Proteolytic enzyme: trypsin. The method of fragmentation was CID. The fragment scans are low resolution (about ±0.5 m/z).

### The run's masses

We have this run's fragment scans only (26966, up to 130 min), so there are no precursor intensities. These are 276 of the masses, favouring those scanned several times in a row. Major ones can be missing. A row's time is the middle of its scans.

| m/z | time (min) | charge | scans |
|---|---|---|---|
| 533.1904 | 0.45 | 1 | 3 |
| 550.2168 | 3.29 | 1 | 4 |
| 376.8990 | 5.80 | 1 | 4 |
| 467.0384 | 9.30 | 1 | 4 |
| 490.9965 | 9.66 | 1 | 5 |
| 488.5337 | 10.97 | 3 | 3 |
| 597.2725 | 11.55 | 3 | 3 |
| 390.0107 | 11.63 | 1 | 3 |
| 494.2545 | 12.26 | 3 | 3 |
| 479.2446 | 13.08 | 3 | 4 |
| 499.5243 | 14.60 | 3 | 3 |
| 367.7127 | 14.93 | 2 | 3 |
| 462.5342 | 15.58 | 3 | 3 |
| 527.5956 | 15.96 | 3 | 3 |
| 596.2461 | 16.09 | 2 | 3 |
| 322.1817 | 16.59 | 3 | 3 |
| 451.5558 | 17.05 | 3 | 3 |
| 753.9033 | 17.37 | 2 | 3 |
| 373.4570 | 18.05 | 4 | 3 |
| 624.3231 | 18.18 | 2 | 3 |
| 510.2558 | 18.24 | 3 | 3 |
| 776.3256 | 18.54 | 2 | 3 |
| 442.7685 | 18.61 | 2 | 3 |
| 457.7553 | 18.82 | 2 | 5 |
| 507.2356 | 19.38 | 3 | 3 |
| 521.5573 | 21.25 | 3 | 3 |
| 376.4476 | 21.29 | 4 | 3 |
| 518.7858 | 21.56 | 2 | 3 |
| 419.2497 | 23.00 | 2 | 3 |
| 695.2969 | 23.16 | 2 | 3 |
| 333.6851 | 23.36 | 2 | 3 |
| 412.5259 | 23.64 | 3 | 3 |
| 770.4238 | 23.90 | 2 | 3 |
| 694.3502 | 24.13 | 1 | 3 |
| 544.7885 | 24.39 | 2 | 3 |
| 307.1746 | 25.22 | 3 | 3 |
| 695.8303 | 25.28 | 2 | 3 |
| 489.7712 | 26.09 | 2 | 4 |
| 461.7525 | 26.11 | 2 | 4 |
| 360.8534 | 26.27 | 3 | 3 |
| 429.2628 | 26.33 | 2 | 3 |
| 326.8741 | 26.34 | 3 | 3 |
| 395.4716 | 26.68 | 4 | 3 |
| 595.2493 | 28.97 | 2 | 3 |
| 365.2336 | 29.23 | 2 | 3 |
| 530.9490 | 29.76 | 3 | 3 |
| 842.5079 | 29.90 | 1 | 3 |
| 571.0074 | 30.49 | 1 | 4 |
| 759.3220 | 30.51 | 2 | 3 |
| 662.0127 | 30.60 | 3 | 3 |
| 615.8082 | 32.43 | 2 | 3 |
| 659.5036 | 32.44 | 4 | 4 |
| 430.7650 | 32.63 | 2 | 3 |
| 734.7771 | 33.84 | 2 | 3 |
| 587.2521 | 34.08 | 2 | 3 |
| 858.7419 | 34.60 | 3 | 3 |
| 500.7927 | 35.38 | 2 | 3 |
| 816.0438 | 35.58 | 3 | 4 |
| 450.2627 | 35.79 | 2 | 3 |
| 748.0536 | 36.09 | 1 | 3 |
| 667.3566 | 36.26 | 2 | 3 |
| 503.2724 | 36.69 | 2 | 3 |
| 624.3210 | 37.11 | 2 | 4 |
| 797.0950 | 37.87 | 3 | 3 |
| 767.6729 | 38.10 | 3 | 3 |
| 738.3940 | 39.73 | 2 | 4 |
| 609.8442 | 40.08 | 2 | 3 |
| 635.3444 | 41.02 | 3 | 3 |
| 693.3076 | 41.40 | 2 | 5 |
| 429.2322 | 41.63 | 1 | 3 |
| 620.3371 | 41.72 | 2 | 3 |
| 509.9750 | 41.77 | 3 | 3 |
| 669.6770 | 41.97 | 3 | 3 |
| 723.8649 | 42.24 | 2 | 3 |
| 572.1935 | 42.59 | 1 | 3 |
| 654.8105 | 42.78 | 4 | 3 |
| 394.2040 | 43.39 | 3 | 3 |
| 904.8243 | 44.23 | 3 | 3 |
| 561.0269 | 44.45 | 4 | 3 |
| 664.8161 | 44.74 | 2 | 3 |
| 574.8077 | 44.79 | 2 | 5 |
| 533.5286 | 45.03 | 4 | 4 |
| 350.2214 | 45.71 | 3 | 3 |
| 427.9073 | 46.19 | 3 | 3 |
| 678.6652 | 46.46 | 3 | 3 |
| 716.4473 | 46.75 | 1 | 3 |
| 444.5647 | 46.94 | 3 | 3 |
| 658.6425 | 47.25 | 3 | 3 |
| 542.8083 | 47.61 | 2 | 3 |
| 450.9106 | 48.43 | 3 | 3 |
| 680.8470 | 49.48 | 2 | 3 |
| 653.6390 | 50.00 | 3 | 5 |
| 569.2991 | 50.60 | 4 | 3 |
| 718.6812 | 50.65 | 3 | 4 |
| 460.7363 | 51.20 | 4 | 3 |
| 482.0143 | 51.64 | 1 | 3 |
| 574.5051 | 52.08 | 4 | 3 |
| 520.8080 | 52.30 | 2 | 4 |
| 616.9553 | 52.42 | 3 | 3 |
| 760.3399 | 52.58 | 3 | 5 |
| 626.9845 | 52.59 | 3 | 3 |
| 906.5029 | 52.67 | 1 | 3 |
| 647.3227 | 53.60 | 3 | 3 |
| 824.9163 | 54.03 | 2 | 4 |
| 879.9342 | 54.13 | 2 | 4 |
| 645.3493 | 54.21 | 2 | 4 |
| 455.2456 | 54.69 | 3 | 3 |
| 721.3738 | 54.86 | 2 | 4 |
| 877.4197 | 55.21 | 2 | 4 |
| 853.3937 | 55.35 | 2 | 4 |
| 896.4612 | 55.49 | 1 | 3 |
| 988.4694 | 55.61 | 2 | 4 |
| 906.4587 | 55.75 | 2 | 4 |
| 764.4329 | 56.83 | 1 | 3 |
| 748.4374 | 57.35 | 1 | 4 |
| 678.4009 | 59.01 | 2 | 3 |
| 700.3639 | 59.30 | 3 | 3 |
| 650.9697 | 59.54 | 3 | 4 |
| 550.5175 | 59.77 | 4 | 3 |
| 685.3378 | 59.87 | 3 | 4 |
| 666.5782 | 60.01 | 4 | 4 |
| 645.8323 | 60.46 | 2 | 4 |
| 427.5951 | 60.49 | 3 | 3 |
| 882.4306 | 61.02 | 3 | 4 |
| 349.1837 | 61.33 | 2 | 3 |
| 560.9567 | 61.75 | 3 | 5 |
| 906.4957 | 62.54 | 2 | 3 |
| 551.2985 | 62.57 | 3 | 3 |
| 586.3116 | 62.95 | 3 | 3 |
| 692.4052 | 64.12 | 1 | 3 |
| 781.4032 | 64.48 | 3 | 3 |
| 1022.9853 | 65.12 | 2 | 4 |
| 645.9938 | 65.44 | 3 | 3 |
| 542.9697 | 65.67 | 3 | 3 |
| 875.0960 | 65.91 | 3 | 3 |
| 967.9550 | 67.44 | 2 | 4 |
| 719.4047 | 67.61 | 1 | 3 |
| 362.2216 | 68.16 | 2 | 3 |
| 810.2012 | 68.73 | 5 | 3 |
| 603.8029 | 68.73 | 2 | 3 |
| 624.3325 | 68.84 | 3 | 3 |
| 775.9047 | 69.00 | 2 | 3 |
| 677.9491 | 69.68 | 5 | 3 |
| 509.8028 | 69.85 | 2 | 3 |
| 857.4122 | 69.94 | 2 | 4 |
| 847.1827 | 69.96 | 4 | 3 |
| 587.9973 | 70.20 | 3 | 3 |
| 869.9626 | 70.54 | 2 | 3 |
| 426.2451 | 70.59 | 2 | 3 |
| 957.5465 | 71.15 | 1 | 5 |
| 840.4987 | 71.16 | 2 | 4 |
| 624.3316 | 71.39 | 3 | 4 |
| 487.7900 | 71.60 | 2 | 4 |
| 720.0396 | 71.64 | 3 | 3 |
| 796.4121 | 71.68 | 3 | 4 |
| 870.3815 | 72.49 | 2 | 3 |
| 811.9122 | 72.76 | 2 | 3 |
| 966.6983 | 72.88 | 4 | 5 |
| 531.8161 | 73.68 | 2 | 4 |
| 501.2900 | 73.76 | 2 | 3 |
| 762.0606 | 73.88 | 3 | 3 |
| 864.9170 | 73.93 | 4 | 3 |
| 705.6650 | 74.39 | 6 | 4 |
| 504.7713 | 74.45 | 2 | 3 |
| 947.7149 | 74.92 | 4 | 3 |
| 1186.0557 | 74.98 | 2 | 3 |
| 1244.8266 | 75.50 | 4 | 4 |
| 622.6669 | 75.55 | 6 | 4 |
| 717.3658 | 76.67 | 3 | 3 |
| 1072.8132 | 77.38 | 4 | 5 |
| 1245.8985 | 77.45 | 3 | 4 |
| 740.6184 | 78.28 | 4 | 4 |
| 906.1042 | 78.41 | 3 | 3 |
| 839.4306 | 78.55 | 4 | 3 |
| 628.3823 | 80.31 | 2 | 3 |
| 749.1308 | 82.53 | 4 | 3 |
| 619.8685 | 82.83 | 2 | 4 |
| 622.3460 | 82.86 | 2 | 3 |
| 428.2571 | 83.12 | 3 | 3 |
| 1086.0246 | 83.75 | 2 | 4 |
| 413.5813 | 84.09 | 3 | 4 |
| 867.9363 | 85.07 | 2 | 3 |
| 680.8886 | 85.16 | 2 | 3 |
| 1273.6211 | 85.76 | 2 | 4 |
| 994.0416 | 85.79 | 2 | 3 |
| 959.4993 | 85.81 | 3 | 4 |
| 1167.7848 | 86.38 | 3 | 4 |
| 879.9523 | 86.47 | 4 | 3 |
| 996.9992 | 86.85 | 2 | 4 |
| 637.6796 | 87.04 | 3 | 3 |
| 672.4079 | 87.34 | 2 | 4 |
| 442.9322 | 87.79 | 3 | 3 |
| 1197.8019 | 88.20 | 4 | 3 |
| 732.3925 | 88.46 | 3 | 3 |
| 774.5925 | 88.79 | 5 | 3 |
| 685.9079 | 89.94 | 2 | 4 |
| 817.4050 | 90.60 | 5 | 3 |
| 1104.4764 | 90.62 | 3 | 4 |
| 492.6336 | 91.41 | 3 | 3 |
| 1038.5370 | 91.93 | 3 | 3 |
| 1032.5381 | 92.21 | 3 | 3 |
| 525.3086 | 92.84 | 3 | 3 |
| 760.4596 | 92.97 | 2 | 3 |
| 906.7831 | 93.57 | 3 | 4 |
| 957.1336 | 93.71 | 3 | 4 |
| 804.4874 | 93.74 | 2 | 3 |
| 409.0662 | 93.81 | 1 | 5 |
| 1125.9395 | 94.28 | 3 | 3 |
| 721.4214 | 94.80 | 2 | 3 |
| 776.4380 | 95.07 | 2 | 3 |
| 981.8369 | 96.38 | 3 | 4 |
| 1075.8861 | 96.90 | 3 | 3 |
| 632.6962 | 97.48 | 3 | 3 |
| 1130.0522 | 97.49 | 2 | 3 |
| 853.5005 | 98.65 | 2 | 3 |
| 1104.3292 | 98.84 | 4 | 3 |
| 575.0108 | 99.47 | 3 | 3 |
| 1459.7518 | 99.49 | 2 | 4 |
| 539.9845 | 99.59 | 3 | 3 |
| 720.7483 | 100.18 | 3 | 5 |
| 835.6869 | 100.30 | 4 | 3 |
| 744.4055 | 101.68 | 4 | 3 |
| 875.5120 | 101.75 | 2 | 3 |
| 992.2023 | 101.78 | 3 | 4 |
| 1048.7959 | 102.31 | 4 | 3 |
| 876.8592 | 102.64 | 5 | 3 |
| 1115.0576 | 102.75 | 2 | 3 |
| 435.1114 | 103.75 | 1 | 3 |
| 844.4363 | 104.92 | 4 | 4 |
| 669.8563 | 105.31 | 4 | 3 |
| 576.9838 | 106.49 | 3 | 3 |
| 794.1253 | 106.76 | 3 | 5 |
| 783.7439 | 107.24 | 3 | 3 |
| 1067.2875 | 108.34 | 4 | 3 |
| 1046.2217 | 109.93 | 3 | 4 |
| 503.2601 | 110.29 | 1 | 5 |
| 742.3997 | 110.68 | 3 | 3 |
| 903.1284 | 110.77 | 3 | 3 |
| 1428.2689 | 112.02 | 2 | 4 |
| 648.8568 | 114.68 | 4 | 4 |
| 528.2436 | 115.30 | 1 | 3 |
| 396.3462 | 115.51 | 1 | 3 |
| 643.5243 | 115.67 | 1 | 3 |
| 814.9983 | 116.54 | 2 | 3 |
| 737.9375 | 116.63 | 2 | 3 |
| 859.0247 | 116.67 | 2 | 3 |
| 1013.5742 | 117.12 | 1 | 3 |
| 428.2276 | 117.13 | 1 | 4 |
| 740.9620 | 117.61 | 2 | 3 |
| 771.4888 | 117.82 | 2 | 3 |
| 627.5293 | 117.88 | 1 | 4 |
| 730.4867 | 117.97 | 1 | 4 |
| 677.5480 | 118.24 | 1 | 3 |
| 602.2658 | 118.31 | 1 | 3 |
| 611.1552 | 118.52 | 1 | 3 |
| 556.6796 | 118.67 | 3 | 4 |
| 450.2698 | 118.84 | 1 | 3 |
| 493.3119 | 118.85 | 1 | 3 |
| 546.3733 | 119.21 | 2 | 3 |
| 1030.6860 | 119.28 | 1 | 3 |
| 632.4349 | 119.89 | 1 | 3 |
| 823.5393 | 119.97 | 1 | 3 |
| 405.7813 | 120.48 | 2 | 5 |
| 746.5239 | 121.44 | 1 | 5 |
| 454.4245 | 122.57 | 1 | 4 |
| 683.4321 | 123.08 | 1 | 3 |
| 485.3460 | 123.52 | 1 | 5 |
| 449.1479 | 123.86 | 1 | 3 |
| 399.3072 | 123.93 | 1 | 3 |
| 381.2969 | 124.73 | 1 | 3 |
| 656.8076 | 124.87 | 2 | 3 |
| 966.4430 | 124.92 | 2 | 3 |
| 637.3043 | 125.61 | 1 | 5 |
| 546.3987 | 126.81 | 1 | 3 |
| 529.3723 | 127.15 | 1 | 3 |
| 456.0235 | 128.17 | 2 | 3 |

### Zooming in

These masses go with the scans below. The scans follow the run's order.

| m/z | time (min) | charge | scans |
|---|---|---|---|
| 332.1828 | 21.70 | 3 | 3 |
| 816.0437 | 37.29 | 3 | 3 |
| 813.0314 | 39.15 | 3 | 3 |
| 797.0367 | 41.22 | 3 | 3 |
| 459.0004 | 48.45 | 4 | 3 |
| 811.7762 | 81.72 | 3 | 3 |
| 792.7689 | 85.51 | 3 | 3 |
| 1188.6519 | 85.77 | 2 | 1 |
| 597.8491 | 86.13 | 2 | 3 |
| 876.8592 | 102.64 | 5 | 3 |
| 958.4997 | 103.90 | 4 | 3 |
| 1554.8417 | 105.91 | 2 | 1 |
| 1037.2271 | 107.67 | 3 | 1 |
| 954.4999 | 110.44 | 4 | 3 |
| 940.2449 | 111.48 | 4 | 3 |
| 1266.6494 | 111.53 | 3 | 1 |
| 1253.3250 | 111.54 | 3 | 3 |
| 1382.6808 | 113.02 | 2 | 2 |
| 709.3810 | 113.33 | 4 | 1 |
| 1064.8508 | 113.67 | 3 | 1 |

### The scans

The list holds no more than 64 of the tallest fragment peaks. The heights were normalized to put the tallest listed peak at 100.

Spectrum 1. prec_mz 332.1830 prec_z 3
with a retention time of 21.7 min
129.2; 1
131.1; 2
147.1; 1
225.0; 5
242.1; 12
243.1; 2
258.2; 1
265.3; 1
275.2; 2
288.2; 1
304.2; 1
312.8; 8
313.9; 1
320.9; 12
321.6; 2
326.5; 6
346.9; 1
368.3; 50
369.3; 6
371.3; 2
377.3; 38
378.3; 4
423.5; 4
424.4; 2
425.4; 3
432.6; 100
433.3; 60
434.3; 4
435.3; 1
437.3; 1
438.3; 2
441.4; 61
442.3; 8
Interpreted peaks: 312.8 = y4^2 | 377.3 = y5^2 | 441.4 = y6^2 | 242.1 = b2 | 371.3 = b3
Suggested sequence: LQEWYKK, 0.90

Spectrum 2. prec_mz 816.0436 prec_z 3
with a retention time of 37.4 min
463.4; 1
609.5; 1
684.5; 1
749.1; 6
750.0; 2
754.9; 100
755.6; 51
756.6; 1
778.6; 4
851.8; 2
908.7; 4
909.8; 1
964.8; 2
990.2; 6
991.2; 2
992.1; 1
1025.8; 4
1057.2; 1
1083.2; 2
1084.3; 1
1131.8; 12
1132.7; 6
Interpreted peaks: 851.8 = y13^2 | 908.7 = y14^2 | 990.2 = y15^2 | 1025.8 = y16^2 | 1131.8 = y18^2 | 754.9 = y18^3 | 778.6 = y19^3
Suggested sequence: LAPDAYNNQIEYEHRAPEC(cam)R, 0.90

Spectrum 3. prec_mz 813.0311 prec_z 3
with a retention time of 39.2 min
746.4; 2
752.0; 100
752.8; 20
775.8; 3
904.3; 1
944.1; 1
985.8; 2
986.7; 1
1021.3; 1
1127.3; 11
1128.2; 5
Interpreted peaks: 985.8 = y15^2 | 1127.3 = y18^2 | 752.0 = y18^3
Suggested sequence: LAPDAYNNQIEYEHRAPEC(triox)R, 0.30

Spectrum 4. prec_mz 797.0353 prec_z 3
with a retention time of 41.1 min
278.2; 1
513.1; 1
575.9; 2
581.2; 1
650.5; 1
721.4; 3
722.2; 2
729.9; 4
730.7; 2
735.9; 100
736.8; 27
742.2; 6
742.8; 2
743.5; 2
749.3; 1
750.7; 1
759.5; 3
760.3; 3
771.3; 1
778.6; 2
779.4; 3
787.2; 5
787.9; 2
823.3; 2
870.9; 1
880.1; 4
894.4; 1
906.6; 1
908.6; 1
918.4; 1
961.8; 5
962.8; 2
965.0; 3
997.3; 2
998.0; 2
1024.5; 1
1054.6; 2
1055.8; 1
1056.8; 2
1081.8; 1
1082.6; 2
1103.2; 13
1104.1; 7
Relative to scan 2, this peptide measures about 57.02 Da lighter. Shifted by that mass, divided by the ion's charge: scan 2's y14^2 to 880.1, y15^2 to 961.8, y18^2 to 1103.2, y18^3 to 735.9, y19^3 to 759.5.
Interpreted peaks: 880.1 = y14^2 | 961.8 = y15^2 | 1103.2 = y18^2 | 735.9 = y18^3 | 759.5 = y19^3 | 1056.8 = b18^2 | 1082.6 = b10-H2O
Suggested sequence: LAPDAYNNQIEYEHRAPECR, 0.85

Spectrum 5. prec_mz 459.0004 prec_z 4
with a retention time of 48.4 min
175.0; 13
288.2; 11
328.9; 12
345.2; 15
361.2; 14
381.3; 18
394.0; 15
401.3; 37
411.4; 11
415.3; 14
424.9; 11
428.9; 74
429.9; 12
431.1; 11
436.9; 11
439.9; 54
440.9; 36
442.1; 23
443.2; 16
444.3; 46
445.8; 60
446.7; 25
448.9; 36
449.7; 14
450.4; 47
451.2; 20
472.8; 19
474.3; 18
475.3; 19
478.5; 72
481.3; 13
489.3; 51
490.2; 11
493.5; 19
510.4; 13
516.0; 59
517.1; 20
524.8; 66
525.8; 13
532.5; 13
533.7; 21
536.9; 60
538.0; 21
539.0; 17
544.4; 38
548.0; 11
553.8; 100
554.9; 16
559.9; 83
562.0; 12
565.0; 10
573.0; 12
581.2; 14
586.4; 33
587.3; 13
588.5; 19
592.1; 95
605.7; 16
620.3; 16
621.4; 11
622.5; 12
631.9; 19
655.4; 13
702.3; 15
Interpreted peaks: 175.0 = y1 | 288.2 = y2 | 401.3 = y3 | 428.9 = y7^2 | 493.5 = y8^2 | 536.9 = y9^2 | 559.9 = y14^3 | 381.3 = b6^2 | 424.9 = b7^2 | 489.3 = b8^2 | 524.8 = b9^2 | 478.5 = b12^3
Suggested sequence: RGYNNRSEAIRDILR, 0.99

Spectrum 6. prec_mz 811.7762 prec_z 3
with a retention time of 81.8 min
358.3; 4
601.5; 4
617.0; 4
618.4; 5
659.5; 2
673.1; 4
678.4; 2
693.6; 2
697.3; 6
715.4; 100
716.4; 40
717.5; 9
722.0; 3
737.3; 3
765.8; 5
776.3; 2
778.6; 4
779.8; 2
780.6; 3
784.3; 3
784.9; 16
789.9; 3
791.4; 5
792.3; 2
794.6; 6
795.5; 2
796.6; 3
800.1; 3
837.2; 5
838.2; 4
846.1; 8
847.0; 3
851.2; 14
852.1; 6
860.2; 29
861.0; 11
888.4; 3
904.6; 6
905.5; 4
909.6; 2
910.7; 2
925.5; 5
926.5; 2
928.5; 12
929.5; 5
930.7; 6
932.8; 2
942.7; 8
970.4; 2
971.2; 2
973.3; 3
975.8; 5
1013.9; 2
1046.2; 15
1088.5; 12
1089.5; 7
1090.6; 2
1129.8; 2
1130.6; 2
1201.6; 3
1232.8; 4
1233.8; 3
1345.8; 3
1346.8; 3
Interpreted peaks: 618.4 = y6 | 715.4 = y7 | 928.5 = y9 | 1088.5 = y10 | 1201.6 = y11 | 791.4 = b7 | 904.6 = b8 | 1232.8 = b12 | 617.0 = b12^2 | 1345.8 = b13 | 860.2 = b16^2 | 851.2 = b16-H2O^2 | 716.4 = y7 M+1 | 792.3 = b7 M+1 | 905.5 = b8 M+1 | 929.5 = y9 M+1 | 1089.5 = y10 M+1 | 1233.8 = b12 M+1 | 1346.8 = b13 M+1
Suggested sequence: LSKELGYLGSLAIC(cam)NVPGSSLVR, 0.90

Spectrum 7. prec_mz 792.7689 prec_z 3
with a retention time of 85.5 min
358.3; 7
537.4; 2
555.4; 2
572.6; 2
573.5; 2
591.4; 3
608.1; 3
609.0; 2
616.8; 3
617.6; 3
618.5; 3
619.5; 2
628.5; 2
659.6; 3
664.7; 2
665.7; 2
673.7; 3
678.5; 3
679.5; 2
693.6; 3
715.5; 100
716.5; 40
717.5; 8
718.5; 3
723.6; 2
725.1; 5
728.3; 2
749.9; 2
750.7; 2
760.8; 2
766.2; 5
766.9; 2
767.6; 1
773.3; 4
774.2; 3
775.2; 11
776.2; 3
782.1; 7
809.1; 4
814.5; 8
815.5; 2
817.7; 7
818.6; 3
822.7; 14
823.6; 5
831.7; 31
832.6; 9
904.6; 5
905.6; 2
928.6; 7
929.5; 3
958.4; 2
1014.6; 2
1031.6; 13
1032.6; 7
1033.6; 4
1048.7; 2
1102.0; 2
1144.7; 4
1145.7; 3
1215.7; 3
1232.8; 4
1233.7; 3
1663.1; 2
Compared with scan 6, this peptide measures about 57.02 Da lighter. The peaks in common include scan 6's b8, b12, b12^2, y6, y7 and y9. Shifted by that mass, divided by the ion's charge: scan 6's b16^2 to 831.7, y10 to 1031.6, y11 to 1144.7.
Interpreted peaks: 618.5 = y6 | 715.5 = y7 | 358.3 = y7^2 | 814.5 = y8 | 928.6 = y9 | 1031.6 = y10 | 1144.7 = y11 | 1215.7 = y12 | 904.6 = b8 | 1232.8 = b12 | 616.8 = b12^2 | 673.7 = b13^2 | 725.1 = b14^2 | 782.1 = b15^2 | 831.7 = b16^2 | 1014.6 = y10-NH3 | 822.7 = b16-H2O^2 | 716.5 = y7 M+1 | 815.5 = y8 M+1 | 905.6 = b8 M+1 | 929.5 = y9 M+1 | 1032.6 = y10 M+1 | 1145.7 = y11 M+1 | 1233.7 = b12 M+1
Suggested sequence: LSKELGYLGSLAICNVPGSSLVR, 0.99

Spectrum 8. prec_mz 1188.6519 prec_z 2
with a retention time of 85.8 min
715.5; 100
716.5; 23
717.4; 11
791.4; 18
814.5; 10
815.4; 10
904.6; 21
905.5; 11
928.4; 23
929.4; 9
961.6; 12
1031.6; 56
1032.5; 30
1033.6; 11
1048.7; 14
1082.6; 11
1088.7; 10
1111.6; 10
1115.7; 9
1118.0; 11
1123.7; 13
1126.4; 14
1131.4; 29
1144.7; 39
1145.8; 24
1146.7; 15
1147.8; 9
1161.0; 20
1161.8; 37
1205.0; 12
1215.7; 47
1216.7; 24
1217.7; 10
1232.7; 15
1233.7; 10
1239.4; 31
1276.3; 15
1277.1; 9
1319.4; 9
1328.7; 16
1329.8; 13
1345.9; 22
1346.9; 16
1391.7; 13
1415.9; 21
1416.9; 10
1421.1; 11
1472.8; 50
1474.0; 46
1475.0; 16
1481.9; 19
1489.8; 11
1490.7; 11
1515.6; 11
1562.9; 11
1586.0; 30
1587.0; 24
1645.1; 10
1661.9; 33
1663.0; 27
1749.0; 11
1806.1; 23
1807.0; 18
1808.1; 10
Same neutral mass as scan 7, at another charge and at about the same time. The peaks in common include scan 7's b8, b12, y7, y8, y10, y11 and y12.
Interpreted peaks: 715.5 = y7 | 814.5 = y8 | 1031.6 = y10 | 1144.7 = y11 | 1215.7 = y12 | 1328.7 = y13 | 1415.9 = y14 | 1472.8 = y15 | 1586.0 = y16 | 1749.0 = y17 | 1806.1 = y18 | 1088.7 = y21^2 | 791.4 = b7 | 904.6 = b8 | 961.6 = b9 | 1048.7 = b10 | 1161.8 = b11 | 1232.7 = b12 | 1345.9 = b13 | 1562.9 = b15 | 1661.9 = b16 | 716.5 = y7 M+1 | 905.5 = b8 M+1 | 1032.5 = y10 M+1 | 1145.8 = y11 M+1 | 1216.7 = y12 M+1 | 1233.7 = b12 M+1 | 1329.8 = y13 M+1 | 1346.9 = b13 M+1 | 1416.9 = y14 M+1 | 1474.0 = y15 M+1 | 1587.0 = y16 M+1 | 1663.0 = b16 M+1 | 1807.0 = y18 M+1
Suggested sequence: LSKELGYLGSLAICNVPGSSLVR, 0.99

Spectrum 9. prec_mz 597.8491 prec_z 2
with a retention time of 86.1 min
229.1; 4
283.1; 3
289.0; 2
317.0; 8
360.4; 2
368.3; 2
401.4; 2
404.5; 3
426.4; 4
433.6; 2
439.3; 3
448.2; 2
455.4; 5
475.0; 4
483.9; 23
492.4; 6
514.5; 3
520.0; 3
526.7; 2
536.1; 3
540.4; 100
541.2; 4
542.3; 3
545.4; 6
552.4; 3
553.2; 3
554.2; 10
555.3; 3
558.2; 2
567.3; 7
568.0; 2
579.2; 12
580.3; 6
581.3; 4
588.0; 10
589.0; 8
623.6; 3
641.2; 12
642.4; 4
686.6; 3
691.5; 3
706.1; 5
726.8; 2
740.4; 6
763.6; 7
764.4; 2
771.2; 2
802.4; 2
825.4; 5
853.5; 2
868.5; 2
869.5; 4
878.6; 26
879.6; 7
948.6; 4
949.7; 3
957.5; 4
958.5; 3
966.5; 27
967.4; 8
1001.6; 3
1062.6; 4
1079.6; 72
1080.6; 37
Interpreted peaks: 229.1 = y2 | 455.4 = y4 | 554.2 = y5 | 878.6 = y8 | 1080.6 = y10 | 317.0 = b3 | 641.2 = b6 | 740.4 = b7 | 853.5 = b8 | 966.5 = b9 | 483.9 = b9^2 | 1079.6 = b10 | 540.4 = b10^2 | 948.6 = b9-H2O | 289.0 = a3 | 555.3 = y5 M+1 | 879.6 = y8 M+1 | 949.7 = b9-H2O M+1 | 967.4 = b9 M+1
Suggested sequence: NAMPGK(ac)VLLIP, 0.99

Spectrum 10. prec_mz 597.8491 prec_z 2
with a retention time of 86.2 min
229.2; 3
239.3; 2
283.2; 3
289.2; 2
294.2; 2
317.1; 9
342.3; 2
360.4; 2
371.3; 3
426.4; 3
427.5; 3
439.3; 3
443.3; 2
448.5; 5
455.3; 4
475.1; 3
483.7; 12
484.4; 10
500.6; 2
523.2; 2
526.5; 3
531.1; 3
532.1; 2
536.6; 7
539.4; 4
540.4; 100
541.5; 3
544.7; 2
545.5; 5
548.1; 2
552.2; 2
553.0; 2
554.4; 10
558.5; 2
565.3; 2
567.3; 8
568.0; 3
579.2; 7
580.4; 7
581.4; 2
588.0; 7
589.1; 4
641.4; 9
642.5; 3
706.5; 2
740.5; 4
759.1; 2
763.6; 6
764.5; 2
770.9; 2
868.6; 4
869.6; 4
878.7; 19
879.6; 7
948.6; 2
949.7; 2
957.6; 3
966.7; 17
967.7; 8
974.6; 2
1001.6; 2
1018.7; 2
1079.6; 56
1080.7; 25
Same precursor as scan 9 and at about the same time. Recurring here: that scan's b7, b9, b10, b10^2, y2, y4, y5 and y8.
Interpreted peaks: 229.2 = y2 | 342.3 = y3 | 455.3 = y4 | 554.4 = y5 | 878.7 = y8 | 317.1 = b3 | 641.4 = b6 | 740.5 = b7 | 966.7 = b9 | 1079.6 = b10 | 540.4 = b10^2 | 948.6 = b9-H2O | 949.7 = b9-NH3 | 289.2 = a3 | 642.5 = b6 M+1 | 879.6 = y8 M+1 | 967.7 = b9 M+1
Suggested sequence: NAMPGK(ac)VLLIP, 0.98

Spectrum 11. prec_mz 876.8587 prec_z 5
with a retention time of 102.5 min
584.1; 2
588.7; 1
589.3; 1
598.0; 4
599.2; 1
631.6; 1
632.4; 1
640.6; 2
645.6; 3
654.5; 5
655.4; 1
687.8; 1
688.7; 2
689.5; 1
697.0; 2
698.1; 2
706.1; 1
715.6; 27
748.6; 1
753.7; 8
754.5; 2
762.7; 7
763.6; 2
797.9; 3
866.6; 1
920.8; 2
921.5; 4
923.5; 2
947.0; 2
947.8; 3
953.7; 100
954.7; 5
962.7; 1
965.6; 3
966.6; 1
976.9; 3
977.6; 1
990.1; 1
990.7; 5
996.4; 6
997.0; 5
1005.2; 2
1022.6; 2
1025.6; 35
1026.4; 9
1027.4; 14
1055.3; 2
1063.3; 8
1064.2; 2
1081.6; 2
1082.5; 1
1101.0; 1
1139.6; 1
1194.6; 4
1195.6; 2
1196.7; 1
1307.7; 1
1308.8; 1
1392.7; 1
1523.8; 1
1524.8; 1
Interpreted peaks: 965.6 = y9 | 996.4 = y26^3 | 1025.6 = y27^3 | 1194.6 = b10 | 598.0 = b10^2 | 654.5 = b11^2 | 698.1 = b12^2 | 762.7 = b13^2 | 753.7 = b13-H2O^2 | 1063.3 = y28^3 or b9-H2O | 966.6 = y9 M+1 | 1195.6 = b10 M+1
Suggested sequence: YLFIDRDGTLISEPPSDFQVDRFDKLAFEPGVIPELLK, 0.60

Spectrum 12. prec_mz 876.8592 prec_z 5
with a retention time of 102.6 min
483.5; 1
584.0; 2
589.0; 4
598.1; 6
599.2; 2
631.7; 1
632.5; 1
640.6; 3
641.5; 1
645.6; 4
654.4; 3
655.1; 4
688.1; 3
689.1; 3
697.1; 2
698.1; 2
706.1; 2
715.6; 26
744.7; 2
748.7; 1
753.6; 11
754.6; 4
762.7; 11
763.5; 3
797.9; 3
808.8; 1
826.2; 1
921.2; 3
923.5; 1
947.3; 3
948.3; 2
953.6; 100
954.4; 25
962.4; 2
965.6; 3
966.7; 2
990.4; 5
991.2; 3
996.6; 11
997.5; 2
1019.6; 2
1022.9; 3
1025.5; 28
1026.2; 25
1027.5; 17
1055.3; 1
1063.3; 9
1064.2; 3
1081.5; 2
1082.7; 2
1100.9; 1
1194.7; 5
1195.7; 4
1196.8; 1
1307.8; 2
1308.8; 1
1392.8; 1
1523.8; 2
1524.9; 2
Interpreted peaks: 965.6 = y9 | 953.6 = y25^3 | 996.6 = y26^3 | 1025.5 = y27^3 | 1194.7 = b10 | 598.1 = b10^2 | 654.4 = b11^2 | 762.7 = b13^2 | 753.6 = b13-H2O^2 | 1063.3 = y28^3 or b9-H2O | 966.7 = y9 M+1 | 1195.7 = b10 M+1
Suggested sequence: YLFIDRDGTLISEPPSDFQVDRFDKLAFEPGVIPELLK, 0.90

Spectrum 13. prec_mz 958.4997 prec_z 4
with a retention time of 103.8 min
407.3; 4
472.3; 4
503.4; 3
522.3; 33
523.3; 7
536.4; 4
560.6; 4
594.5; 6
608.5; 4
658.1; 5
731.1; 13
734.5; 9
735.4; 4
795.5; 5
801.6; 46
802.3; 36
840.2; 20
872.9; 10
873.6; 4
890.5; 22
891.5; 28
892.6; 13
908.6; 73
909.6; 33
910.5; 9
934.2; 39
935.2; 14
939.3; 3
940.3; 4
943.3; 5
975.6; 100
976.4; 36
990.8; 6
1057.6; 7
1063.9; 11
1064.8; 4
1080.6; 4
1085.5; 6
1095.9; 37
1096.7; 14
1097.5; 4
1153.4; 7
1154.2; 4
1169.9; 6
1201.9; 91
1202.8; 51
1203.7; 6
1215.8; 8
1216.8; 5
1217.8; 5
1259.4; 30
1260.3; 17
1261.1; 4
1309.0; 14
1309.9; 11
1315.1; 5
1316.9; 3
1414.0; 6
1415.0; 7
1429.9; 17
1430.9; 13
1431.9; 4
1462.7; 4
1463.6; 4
Interpreted peaks: 934.2 = y16^2 | 1095.9 = y19^2 | 731.1 = y19^3 | 1153.4 = y20^2 | 1201.9 = y21^2 | 801.6 = y21^3 | 1259.4 = y22^2 | 840.2 = y22^3 | 1309.0 = y23^2 | 872.9 = y23^3 | 1414.0 = y25^2 | 975.6 = y26^3 | 594.5 = b7 | 795.5 = b9 | 908.6 = b10 | 1215.8 = b13 | 1429.9 = b15 | 890.5 = b10-H2O | 891.5 = b10-NH3 | 1085.5 = b12-NH3 | 892.6 = b10-NH3 M+1 | 909.6 = b10 M+1 | 1216.8 = b13 M+1 | 1430.9 = b15 M+1
Suggested sequence: LIAGPAANSLPPIVDPDPLIPC(cam)DLM(ox)DGRDAFLTLAR, 0.90

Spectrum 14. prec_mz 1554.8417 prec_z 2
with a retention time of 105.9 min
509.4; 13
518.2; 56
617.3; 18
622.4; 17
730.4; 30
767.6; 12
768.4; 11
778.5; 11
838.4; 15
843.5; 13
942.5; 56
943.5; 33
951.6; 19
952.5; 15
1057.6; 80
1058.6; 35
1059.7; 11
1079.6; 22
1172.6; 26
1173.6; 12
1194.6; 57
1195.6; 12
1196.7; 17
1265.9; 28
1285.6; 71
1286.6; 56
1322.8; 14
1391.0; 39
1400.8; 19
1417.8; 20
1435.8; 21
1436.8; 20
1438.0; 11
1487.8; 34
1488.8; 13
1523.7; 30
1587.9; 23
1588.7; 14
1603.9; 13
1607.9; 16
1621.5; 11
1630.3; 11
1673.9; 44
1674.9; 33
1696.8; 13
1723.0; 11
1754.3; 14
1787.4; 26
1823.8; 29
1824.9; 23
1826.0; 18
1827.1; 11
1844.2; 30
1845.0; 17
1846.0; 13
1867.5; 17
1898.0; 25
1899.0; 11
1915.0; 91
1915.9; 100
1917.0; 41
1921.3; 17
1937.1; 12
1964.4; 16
Interpreted peaks: 518.2 = y5 | 617.3 = y6 | 730.4 = y7 | 843.5 = y8 | 942.5 = y9 | 1057.6 = y10 | 1172.6 = y11 | 1285.6 = y12 | 1400.8 = y13 | 1487.8 = y14 | 1673.9 = y16 | 1844.2 = y18 | 1915.0 = y19 | 767.6 = b7 | 838.4 = b8 | 951.6 = b9 | 1079.6 = b10 | 1194.6 = b11 | 1322.8 = b13 | 1435.8 = b14 | 1823.8 = b18 | 1937.1 = b19 | 1898.0 = y19-NH3 | 1417.8 = b14-H2O | 1603.9 = b16-H2O | 943.5 = y9 M+1 | 1058.6 = y10 M+1 | 1173.6 = y11 M+1 | 1195.6 = b11 M+1 | 1286.6 = y12 M+1 | 1436.8 = b14 M+1 | 1488.8 = y14 M+1 | 1674.9 = y16 M+1 | 1824.9 = b18 M+1 | 1845.0 = y18 M+1 | 1899.0 = y19-NH3 M+1 | 1915.9 = y19 M+1
Suggested sequence: SIEPLKVALQDAGLSVSDIDDVILVGGQTR, 0.99

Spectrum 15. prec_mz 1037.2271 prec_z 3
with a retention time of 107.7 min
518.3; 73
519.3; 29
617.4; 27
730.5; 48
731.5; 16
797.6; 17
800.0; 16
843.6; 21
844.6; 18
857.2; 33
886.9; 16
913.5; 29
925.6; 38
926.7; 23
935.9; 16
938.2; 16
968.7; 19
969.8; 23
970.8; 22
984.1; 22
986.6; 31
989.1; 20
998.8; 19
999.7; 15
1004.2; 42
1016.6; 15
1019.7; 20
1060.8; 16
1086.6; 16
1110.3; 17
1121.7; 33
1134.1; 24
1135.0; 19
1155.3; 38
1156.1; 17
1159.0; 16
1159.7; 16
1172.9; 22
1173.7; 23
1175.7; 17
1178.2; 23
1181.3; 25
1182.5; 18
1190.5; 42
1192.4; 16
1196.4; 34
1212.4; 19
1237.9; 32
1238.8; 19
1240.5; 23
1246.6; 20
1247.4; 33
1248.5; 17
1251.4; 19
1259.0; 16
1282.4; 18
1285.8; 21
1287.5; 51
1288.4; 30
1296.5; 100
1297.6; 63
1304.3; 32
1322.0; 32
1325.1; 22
Interpreted peaks: 518.3 = y5 | 617.4 = y6 | 730.5 = y7 | 843.6 = y8 | 969.8 = b19^2 | 1134.1 = b22^2 | 1190.5 = b23^2 | 1247.4 = b24^2 | 1296.5 = b25^2 | 1325.1 = b26^2 | 913.5 = b18^2 or y18-H2O^2 | 1285.8 = y12 or y25^2 | 519.3 = y5 M+1 | 731.5 = y7 M+1
Suggested sequence: SIEPLKVALQ(deam)DAGLSVSDIDDVILVGGQTR, 0.30 or SIEPLKVALQDAGLSVSDIDDVILVGGQTR at M+1, 0.15

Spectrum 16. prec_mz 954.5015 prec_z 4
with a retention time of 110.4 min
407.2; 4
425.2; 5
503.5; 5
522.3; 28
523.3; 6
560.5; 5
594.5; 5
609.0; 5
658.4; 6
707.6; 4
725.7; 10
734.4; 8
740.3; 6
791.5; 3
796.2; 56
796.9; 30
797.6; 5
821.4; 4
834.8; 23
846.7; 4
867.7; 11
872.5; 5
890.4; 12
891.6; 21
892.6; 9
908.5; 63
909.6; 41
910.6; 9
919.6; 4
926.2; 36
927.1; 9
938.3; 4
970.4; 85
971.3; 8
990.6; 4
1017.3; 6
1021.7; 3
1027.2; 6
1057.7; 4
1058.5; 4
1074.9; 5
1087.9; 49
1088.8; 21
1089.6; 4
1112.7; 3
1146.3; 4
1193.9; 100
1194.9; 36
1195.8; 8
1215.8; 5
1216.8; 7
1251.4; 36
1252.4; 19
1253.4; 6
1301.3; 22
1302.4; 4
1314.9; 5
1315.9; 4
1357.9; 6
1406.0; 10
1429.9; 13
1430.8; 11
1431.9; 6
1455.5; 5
Against scan 13, the neutral mass is about 15.99 Da lighter. The peaks in common include scan 13's b7, b10, b13 and b15. Shifted by that mass, divided by the ion's charge: that scan's y19^2 to 1087.9, y19^3 to 725.7, y21^2 to 1193.9, y21^3 to 796.2, y22^2 to 1251.4.
Interpreted peaks: 791.5 = y7 | 560.5 = y10^2 | 797.6 = y14^2 | 1087.9 = y19^2 | 725.7 = y19^3 | 1193.9 = y21^2 | 796.2 = y21^3 | 1251.4 = y22^2 | 834.8 = y22^3 | 867.7 = y23^3 | 1406.0 = y25^2 | 594.5 = b7 | 908.5 = b10 | 1215.8 = b13 | 1314.9 = b14 | 1429.9 = b15 | 1455.5 = b28^2 | 890.4 = b10-H2O | 891.6 = b10-NH3 | 926.2 = y16^2 or b19^2 | 892.6 = b10-NH3 M+1 | 909.6 = b10 M+1 | 1315.9 = b14 M+1 | 1430.8 = b15 M+1
Suggested sequence: LIAGPAANSLPPIVDPDPLIPC(cam)DLMDGRDAFLTLAR, 0.90

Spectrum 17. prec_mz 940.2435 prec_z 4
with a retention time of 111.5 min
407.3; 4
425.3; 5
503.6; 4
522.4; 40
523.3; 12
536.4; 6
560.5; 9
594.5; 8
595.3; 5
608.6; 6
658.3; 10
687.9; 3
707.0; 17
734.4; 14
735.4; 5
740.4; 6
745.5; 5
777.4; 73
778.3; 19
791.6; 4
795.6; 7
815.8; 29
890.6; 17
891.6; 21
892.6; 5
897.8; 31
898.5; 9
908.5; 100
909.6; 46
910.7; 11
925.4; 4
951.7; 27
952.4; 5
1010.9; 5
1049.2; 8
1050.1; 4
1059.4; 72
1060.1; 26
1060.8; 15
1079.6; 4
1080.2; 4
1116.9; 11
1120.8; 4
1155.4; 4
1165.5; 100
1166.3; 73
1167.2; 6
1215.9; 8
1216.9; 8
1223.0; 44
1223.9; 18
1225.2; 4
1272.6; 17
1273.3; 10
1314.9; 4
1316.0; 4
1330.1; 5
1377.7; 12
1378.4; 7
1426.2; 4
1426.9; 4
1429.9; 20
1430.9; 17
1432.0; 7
Against scan 16, the neutral mass is about 57.03 Da lighter. The peaks in common include scan 16's b7, b10, b14, b15, y7 and y10^2. Shifted by that mass, divided by the ion's charge: scan 16's b28^2 to 1426.9, y19^2 to 1059.4, y21^2 to 1165.5, y22^2 to 1223.0, y22^3 to 815.8.
Interpreted peaks: 791.6 = y7 | 560.5 = y10^2 | 897.8 = y16^2 | 1059.4 = y19^2 | 1116.9 = y20^2 | 1165.5 = y21^2 | 1223.0 = y22^2 | 815.8 = y22^3 | 1272.6 = y23^2 | 1377.7 = y25^2 | 594.5 = b7 | 795.6 = b9 | 908.5 = b10 | 1314.9 = b14 | 1429.9 = b15 | 1426.9 = b28^2 | 890.6 = b10-H2O | 891.6 = b10-NH3 | 777.4 = y21^3 or b9-H2O | 892.6 = b10-NH3 M+1 | 909.6 = b10 M+1 | 1316.0 = b14 M+1 | 1430.9 = b15 M+1
Suggested sequence: LIAGPAANSLPPIVDPDPLIPCDLMDGRDAFLTLAR, 0.90

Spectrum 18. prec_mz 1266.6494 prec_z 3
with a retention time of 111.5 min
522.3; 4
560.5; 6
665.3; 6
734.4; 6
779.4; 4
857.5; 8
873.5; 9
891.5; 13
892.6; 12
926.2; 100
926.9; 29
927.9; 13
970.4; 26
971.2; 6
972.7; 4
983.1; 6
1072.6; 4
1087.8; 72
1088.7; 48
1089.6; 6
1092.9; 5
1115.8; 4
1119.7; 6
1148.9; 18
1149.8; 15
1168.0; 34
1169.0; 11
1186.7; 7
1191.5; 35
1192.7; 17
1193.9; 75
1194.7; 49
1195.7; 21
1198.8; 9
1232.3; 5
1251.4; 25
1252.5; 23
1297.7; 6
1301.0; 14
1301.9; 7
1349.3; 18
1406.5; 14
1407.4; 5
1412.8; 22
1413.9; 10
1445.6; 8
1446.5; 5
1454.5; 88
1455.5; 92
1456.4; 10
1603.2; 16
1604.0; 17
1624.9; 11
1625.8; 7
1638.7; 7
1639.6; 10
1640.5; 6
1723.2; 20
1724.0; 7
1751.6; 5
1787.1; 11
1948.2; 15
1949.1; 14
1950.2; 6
Interpreted peaks: 1119.7 = y10 | 560.5 = y10^2 | 926.2 = y16^2 | 1087.8 = y19^2 | 1193.9 = y21^2 | 1251.4 = y22^2 | 1301.0 = y23^2 | 1454.5 = y26^2 | 1603.2 = y29^2 | 1638.7 = y30^2 | 1148.9 = y32^3 | 1168.0 = y33^3 | 1191.5 = y34^3 | 891.5 = b10 | 1198.8 = b13 | 1297.7 = b14 | 1412.8 = b15 | 1624.9 = b17 | 1948.2 = b20 | 873.5 = b10-H2O | 1445.6 = y26-H2O^2 or y26-NH3^2 | 1413.9 = b15 M+1 | 1625.8 = b17 M+1 | 1949.1 = b20 M+1
Suggested sequence: LIAGPAAN(-nh3)SLPPIVDPDPLIPC(cam)DLMDGRDAFLTLAR, 0.35

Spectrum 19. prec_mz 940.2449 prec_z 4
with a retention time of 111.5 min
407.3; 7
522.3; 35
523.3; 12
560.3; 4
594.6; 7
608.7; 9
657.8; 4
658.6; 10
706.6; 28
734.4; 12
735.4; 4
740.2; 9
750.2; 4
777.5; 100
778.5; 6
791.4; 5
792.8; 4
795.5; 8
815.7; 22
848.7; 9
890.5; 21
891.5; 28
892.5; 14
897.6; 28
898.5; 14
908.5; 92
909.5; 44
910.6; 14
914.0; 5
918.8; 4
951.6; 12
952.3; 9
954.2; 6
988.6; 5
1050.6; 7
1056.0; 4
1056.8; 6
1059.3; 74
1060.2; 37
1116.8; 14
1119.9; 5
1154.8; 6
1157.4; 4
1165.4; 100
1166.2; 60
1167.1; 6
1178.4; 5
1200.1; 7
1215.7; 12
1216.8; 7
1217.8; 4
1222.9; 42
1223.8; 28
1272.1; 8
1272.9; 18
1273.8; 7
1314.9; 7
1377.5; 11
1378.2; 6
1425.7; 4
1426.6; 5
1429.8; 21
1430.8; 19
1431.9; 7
The same precursor as scan 17 and at about the same time. Recurring here: scan 17's y16^2, y19^2, y20^2, y21^2, y22^2, y22^3, y23^2 and y25^2.
Interpreted peaks: 791.4 = y7 | 560.3 = y10^2 | 740.2 = y13^2 | 897.6 = y16^2 | 954.2 = y17^2 | 1059.3 = y19^2 | 706.6 = y19^3 | 1116.8 = y20^2 | 1165.4 = y21^2 | 1222.9 = y22^2 | 815.7 = y22^3 | 1272.1 = y23^2 | 848.7 = y23^3 | 1377.5 = y25^2 | 1425.7 = y26^2 | 795.5 = b9 | 908.5 = b10 | 1215.7 = b13 | 1314.9 = b14 | 1429.8 = b15 | 890.5 = b10-H2O | 891.5 = b10-NH3 | 777.5 = y21^3 or b9-H2O | 892.5 = b10-NH3 M+1 | 909.5 = b10 M+1 | 1216.8 = b13 M+1 | 1430.8 = b15 M+1
Suggested sequence: LIAGPAANSLPPIVDPDPLIPCDLMDGRDAFLTLAR, 0.99

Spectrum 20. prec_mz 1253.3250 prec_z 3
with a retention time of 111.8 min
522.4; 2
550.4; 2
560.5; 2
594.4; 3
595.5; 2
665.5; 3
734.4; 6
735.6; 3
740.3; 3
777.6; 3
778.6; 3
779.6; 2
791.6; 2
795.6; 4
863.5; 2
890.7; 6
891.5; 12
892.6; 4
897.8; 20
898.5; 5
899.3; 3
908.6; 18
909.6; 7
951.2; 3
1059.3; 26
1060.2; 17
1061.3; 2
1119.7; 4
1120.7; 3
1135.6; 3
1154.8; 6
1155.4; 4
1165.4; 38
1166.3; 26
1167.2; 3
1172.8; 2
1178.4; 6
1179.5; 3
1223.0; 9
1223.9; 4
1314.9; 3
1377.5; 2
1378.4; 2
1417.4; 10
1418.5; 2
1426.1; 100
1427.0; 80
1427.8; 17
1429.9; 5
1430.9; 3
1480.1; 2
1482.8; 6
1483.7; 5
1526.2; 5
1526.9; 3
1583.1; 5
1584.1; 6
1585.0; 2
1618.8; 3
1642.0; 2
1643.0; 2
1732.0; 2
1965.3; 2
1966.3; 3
The same neutral mass as scan 19, in a different charge state and at about the same time. The peaks in common include that scan's y7, y13^2, y16^2, y19^2, y21^2, y22^2, y25^2 and y26^2.
Interpreted peaks: 791.6 = y7 | 1119.7 = y10 | 740.3 = y13^2 | 897.8 = y16^2 | 1059.3 = y19^2 | 1165.4 = y21^2 | 1223.0 = y22^2 | 1377.5 = y25^2 | 1426.1 = y26^2 | 1526.2 = y28^2 | 1583.1 = y29^2 | 1135.6 = y32^3 | 594.4 = b7 | 795.6 = b9 | 908.6 = b10 | 1314.9 = b14 | 1429.9 = b15 | 1526.9 = b16 | 1642.0 = b17 | 1965.3 = b20 | 778.6 = b9-NH3 | 890.7 = b10-H2O | 891.5 = b10-NH3 | 892.6 = b10-NH3 M+1 | 909.6 = b10 M+1 | 1120.7 = y10 M+1 | 1430.9 = b15 M+1 | 1643.0 = b17 M+1 | 1966.3 = b20 M+1
Suggested sequence: LIAGPAANSLPPIVDPDPLIPCDLMDGRDAFLTLAR, 0.90

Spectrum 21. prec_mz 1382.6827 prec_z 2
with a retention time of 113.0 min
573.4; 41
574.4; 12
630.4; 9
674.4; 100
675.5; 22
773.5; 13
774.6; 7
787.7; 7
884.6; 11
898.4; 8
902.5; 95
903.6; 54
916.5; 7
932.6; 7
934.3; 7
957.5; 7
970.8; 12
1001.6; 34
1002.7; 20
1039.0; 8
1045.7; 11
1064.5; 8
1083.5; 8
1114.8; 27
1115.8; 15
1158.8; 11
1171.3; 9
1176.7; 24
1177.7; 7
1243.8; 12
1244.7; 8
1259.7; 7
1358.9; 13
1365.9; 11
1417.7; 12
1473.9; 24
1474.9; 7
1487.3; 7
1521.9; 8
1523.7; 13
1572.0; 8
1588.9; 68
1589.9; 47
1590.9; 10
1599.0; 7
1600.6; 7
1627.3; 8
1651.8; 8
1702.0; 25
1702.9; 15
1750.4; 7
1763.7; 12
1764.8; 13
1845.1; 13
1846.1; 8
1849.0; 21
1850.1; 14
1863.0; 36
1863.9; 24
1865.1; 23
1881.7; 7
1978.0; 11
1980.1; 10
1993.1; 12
Interpreted peaks: 573.4 = y5 | 773.5 = y7 | 902.5 = y8 | 1001.6 = y9 | 1114.8 = y10 | 1243.8 = y11 | 1358.9 = y12 | 1473.9 = y13 | 1588.9 = y14 | 1702.0 = y15 | 1849.0 = y16 | 1978.0 = y17 | 787.7 = b7 | 916.5 = b8 | 1176.7 = b10 | 1521.9 = b13 | 1863.0 = b16 | 884.6 = y8-H2O | 1572.0 = y14-NH3 | 1045.7 = b9-H2O | 1158.8 = b10-H2O | 674.4 = b6 or y6 | 574.4 = y5 M+1 | 774.6 = y7 M+1 | 903.6 = y8 M+1 | 1002.7 = y9 M+1 | 1115.8 = y10 M+1 | 1177.7 = b10 M+1 | 1244.7 = y11 M+1 | 1474.9 = y13 M+1 | 1589.9 = y14 M+1 | 1702.9 = y15 M+1 | 1850.1 = y16 M+1 | 1863.9 = b16 M+1
Suggested sequence: MTLEQALEFIDDDELVEVTPTSIR, 0.99

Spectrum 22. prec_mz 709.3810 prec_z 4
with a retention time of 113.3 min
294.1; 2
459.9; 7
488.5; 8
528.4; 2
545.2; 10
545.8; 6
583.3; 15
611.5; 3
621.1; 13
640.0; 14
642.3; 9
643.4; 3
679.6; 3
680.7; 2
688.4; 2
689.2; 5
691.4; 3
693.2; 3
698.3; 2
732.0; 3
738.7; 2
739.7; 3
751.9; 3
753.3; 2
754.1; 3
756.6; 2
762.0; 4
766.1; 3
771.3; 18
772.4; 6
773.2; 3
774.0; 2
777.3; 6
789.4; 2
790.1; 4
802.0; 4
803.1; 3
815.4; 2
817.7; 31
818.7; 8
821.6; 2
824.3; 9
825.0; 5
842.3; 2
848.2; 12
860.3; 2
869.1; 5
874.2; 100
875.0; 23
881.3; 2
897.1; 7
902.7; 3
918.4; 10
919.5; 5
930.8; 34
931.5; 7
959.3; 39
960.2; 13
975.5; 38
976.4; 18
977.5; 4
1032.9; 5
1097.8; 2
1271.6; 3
Interpreted peaks: 294.1 = y2 | 642.3 = y5 | 771.3 = y6 | 918.4 = y7 | 459.9 = y7^2 | 975.5 = y8 | 817.7 = b14^2 | 874.2 = b15^2 | 583.3 = b15^3 | 930.8 = b16^2 | 621.1 = b16^3 | 959.3 = b17^2 | 824.3 = b21^3 | 848.2 = b22^3 | 640.0 = b17^3 or y16-H2O^3 | 643.4 = y5 M+1 | 772.4 = y6 M+1 | 919.5 = y7 M+1 | 976.4 = y8 M+1
Suggested sequence: VMEEILALRHELAQLLGFENYAFK, 0.90

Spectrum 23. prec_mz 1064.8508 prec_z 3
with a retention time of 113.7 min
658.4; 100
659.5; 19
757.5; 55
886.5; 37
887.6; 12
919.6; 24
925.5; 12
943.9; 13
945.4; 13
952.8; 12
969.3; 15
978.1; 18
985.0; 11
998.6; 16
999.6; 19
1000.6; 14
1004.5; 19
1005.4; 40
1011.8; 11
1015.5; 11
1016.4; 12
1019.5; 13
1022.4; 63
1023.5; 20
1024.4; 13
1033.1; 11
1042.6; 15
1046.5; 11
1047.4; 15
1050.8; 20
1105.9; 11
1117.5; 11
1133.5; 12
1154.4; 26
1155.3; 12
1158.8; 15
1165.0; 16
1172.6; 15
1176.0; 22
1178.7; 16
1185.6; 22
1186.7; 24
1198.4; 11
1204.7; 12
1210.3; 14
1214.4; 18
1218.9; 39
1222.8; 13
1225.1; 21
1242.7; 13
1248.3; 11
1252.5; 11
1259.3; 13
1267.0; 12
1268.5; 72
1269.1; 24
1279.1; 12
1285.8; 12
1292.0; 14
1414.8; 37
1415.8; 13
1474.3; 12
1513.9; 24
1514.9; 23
Interpreted peaks: 658.4 = y6 | 757.5 = y7 | 886.5 = y8 | 999.6 = y9 | 1185.6 = y11 | 1242.7 = y12 | 1022.4 = b9 | 919.6 = b17^2 | 1033.1 = b20^2 | 1218.9 = b23^2 | 1268.5 = b24^2 | 1005.4 = b9-NH3 | 1259.3 = b24-H2O^2 | 1414.8 = b27-H2O^2 | 1004.5 = b9-H2O or b19^2 | 659.5 = y6 M+1 | 887.6 = y8 M+1 | 1000.6 = y9 M+1 | 1023.5 = b9 M+1
Suggested sequence: EGNNLYCEVPINFAMAALGGEIEVPTLDGR, 0.60

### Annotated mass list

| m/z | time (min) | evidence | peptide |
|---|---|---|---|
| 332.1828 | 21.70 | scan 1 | LQEWYKK |
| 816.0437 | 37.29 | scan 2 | LAPDAYNNQIEYEHRAPEC(cam)R |
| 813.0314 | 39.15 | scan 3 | LAPDAYNNQIEYEHRAPEC(triox)R (only a guess) |
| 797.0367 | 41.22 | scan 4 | LAPDAYNNQIEYEHRAPECR |
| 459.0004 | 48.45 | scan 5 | RGYNNRSEAIRDILR |
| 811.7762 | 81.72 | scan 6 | LSKELGYLGSLAIC(cam)NVPGSSLVR |
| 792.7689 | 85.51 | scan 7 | LSKELGYLGSLAICNVPGSSLVR |
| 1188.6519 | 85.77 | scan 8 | LSKELGYLGSLAICNVPGSSLVR |
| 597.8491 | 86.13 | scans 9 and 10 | NAMPGK(ac)VLLIP |
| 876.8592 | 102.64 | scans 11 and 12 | YLFIDRDGTLISEPPSDFQVDRFDKLAFEPGVIPELLK |
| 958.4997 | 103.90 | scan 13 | LIAGPAANSLPPIVDPDPLIPC(cam)DLM(ox)DGRDAFLTLAR |
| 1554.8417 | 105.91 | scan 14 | SIEPLKVALQDAGLSVSDIDDVILVGGQTR |
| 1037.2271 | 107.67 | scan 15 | SIEPLKVALQ(deam)DAGLSVSDIDDVILVGGQTR (only a guess) |
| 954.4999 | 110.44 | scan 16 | LIAGPAANSLPPIVDPDPLIPC(cam)DLMDGRDAFLTLAR |
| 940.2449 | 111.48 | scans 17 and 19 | LIAGPAANSLPPIVDPDPLIPCDLMDGRDAFLTLAR |
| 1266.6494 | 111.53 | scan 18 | LIAGPAAN(-nh3)SLPPIVDPDPLIPC(cam)DLMDGRDAFLTLAR (only a guess) |
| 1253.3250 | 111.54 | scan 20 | LIAGPAANSLPPIVDPDPLIPCDLMDGRDAFLTLAR |
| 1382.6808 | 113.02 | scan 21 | MTLEQALEFIDDDELVEVTPTSIR |
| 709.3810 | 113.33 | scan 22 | VMEEILALRHELAQLLGFENYAFK |
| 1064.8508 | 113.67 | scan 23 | EGNNLYCEVPINFAMAALGGEIEVPTLDGR (uncertain) |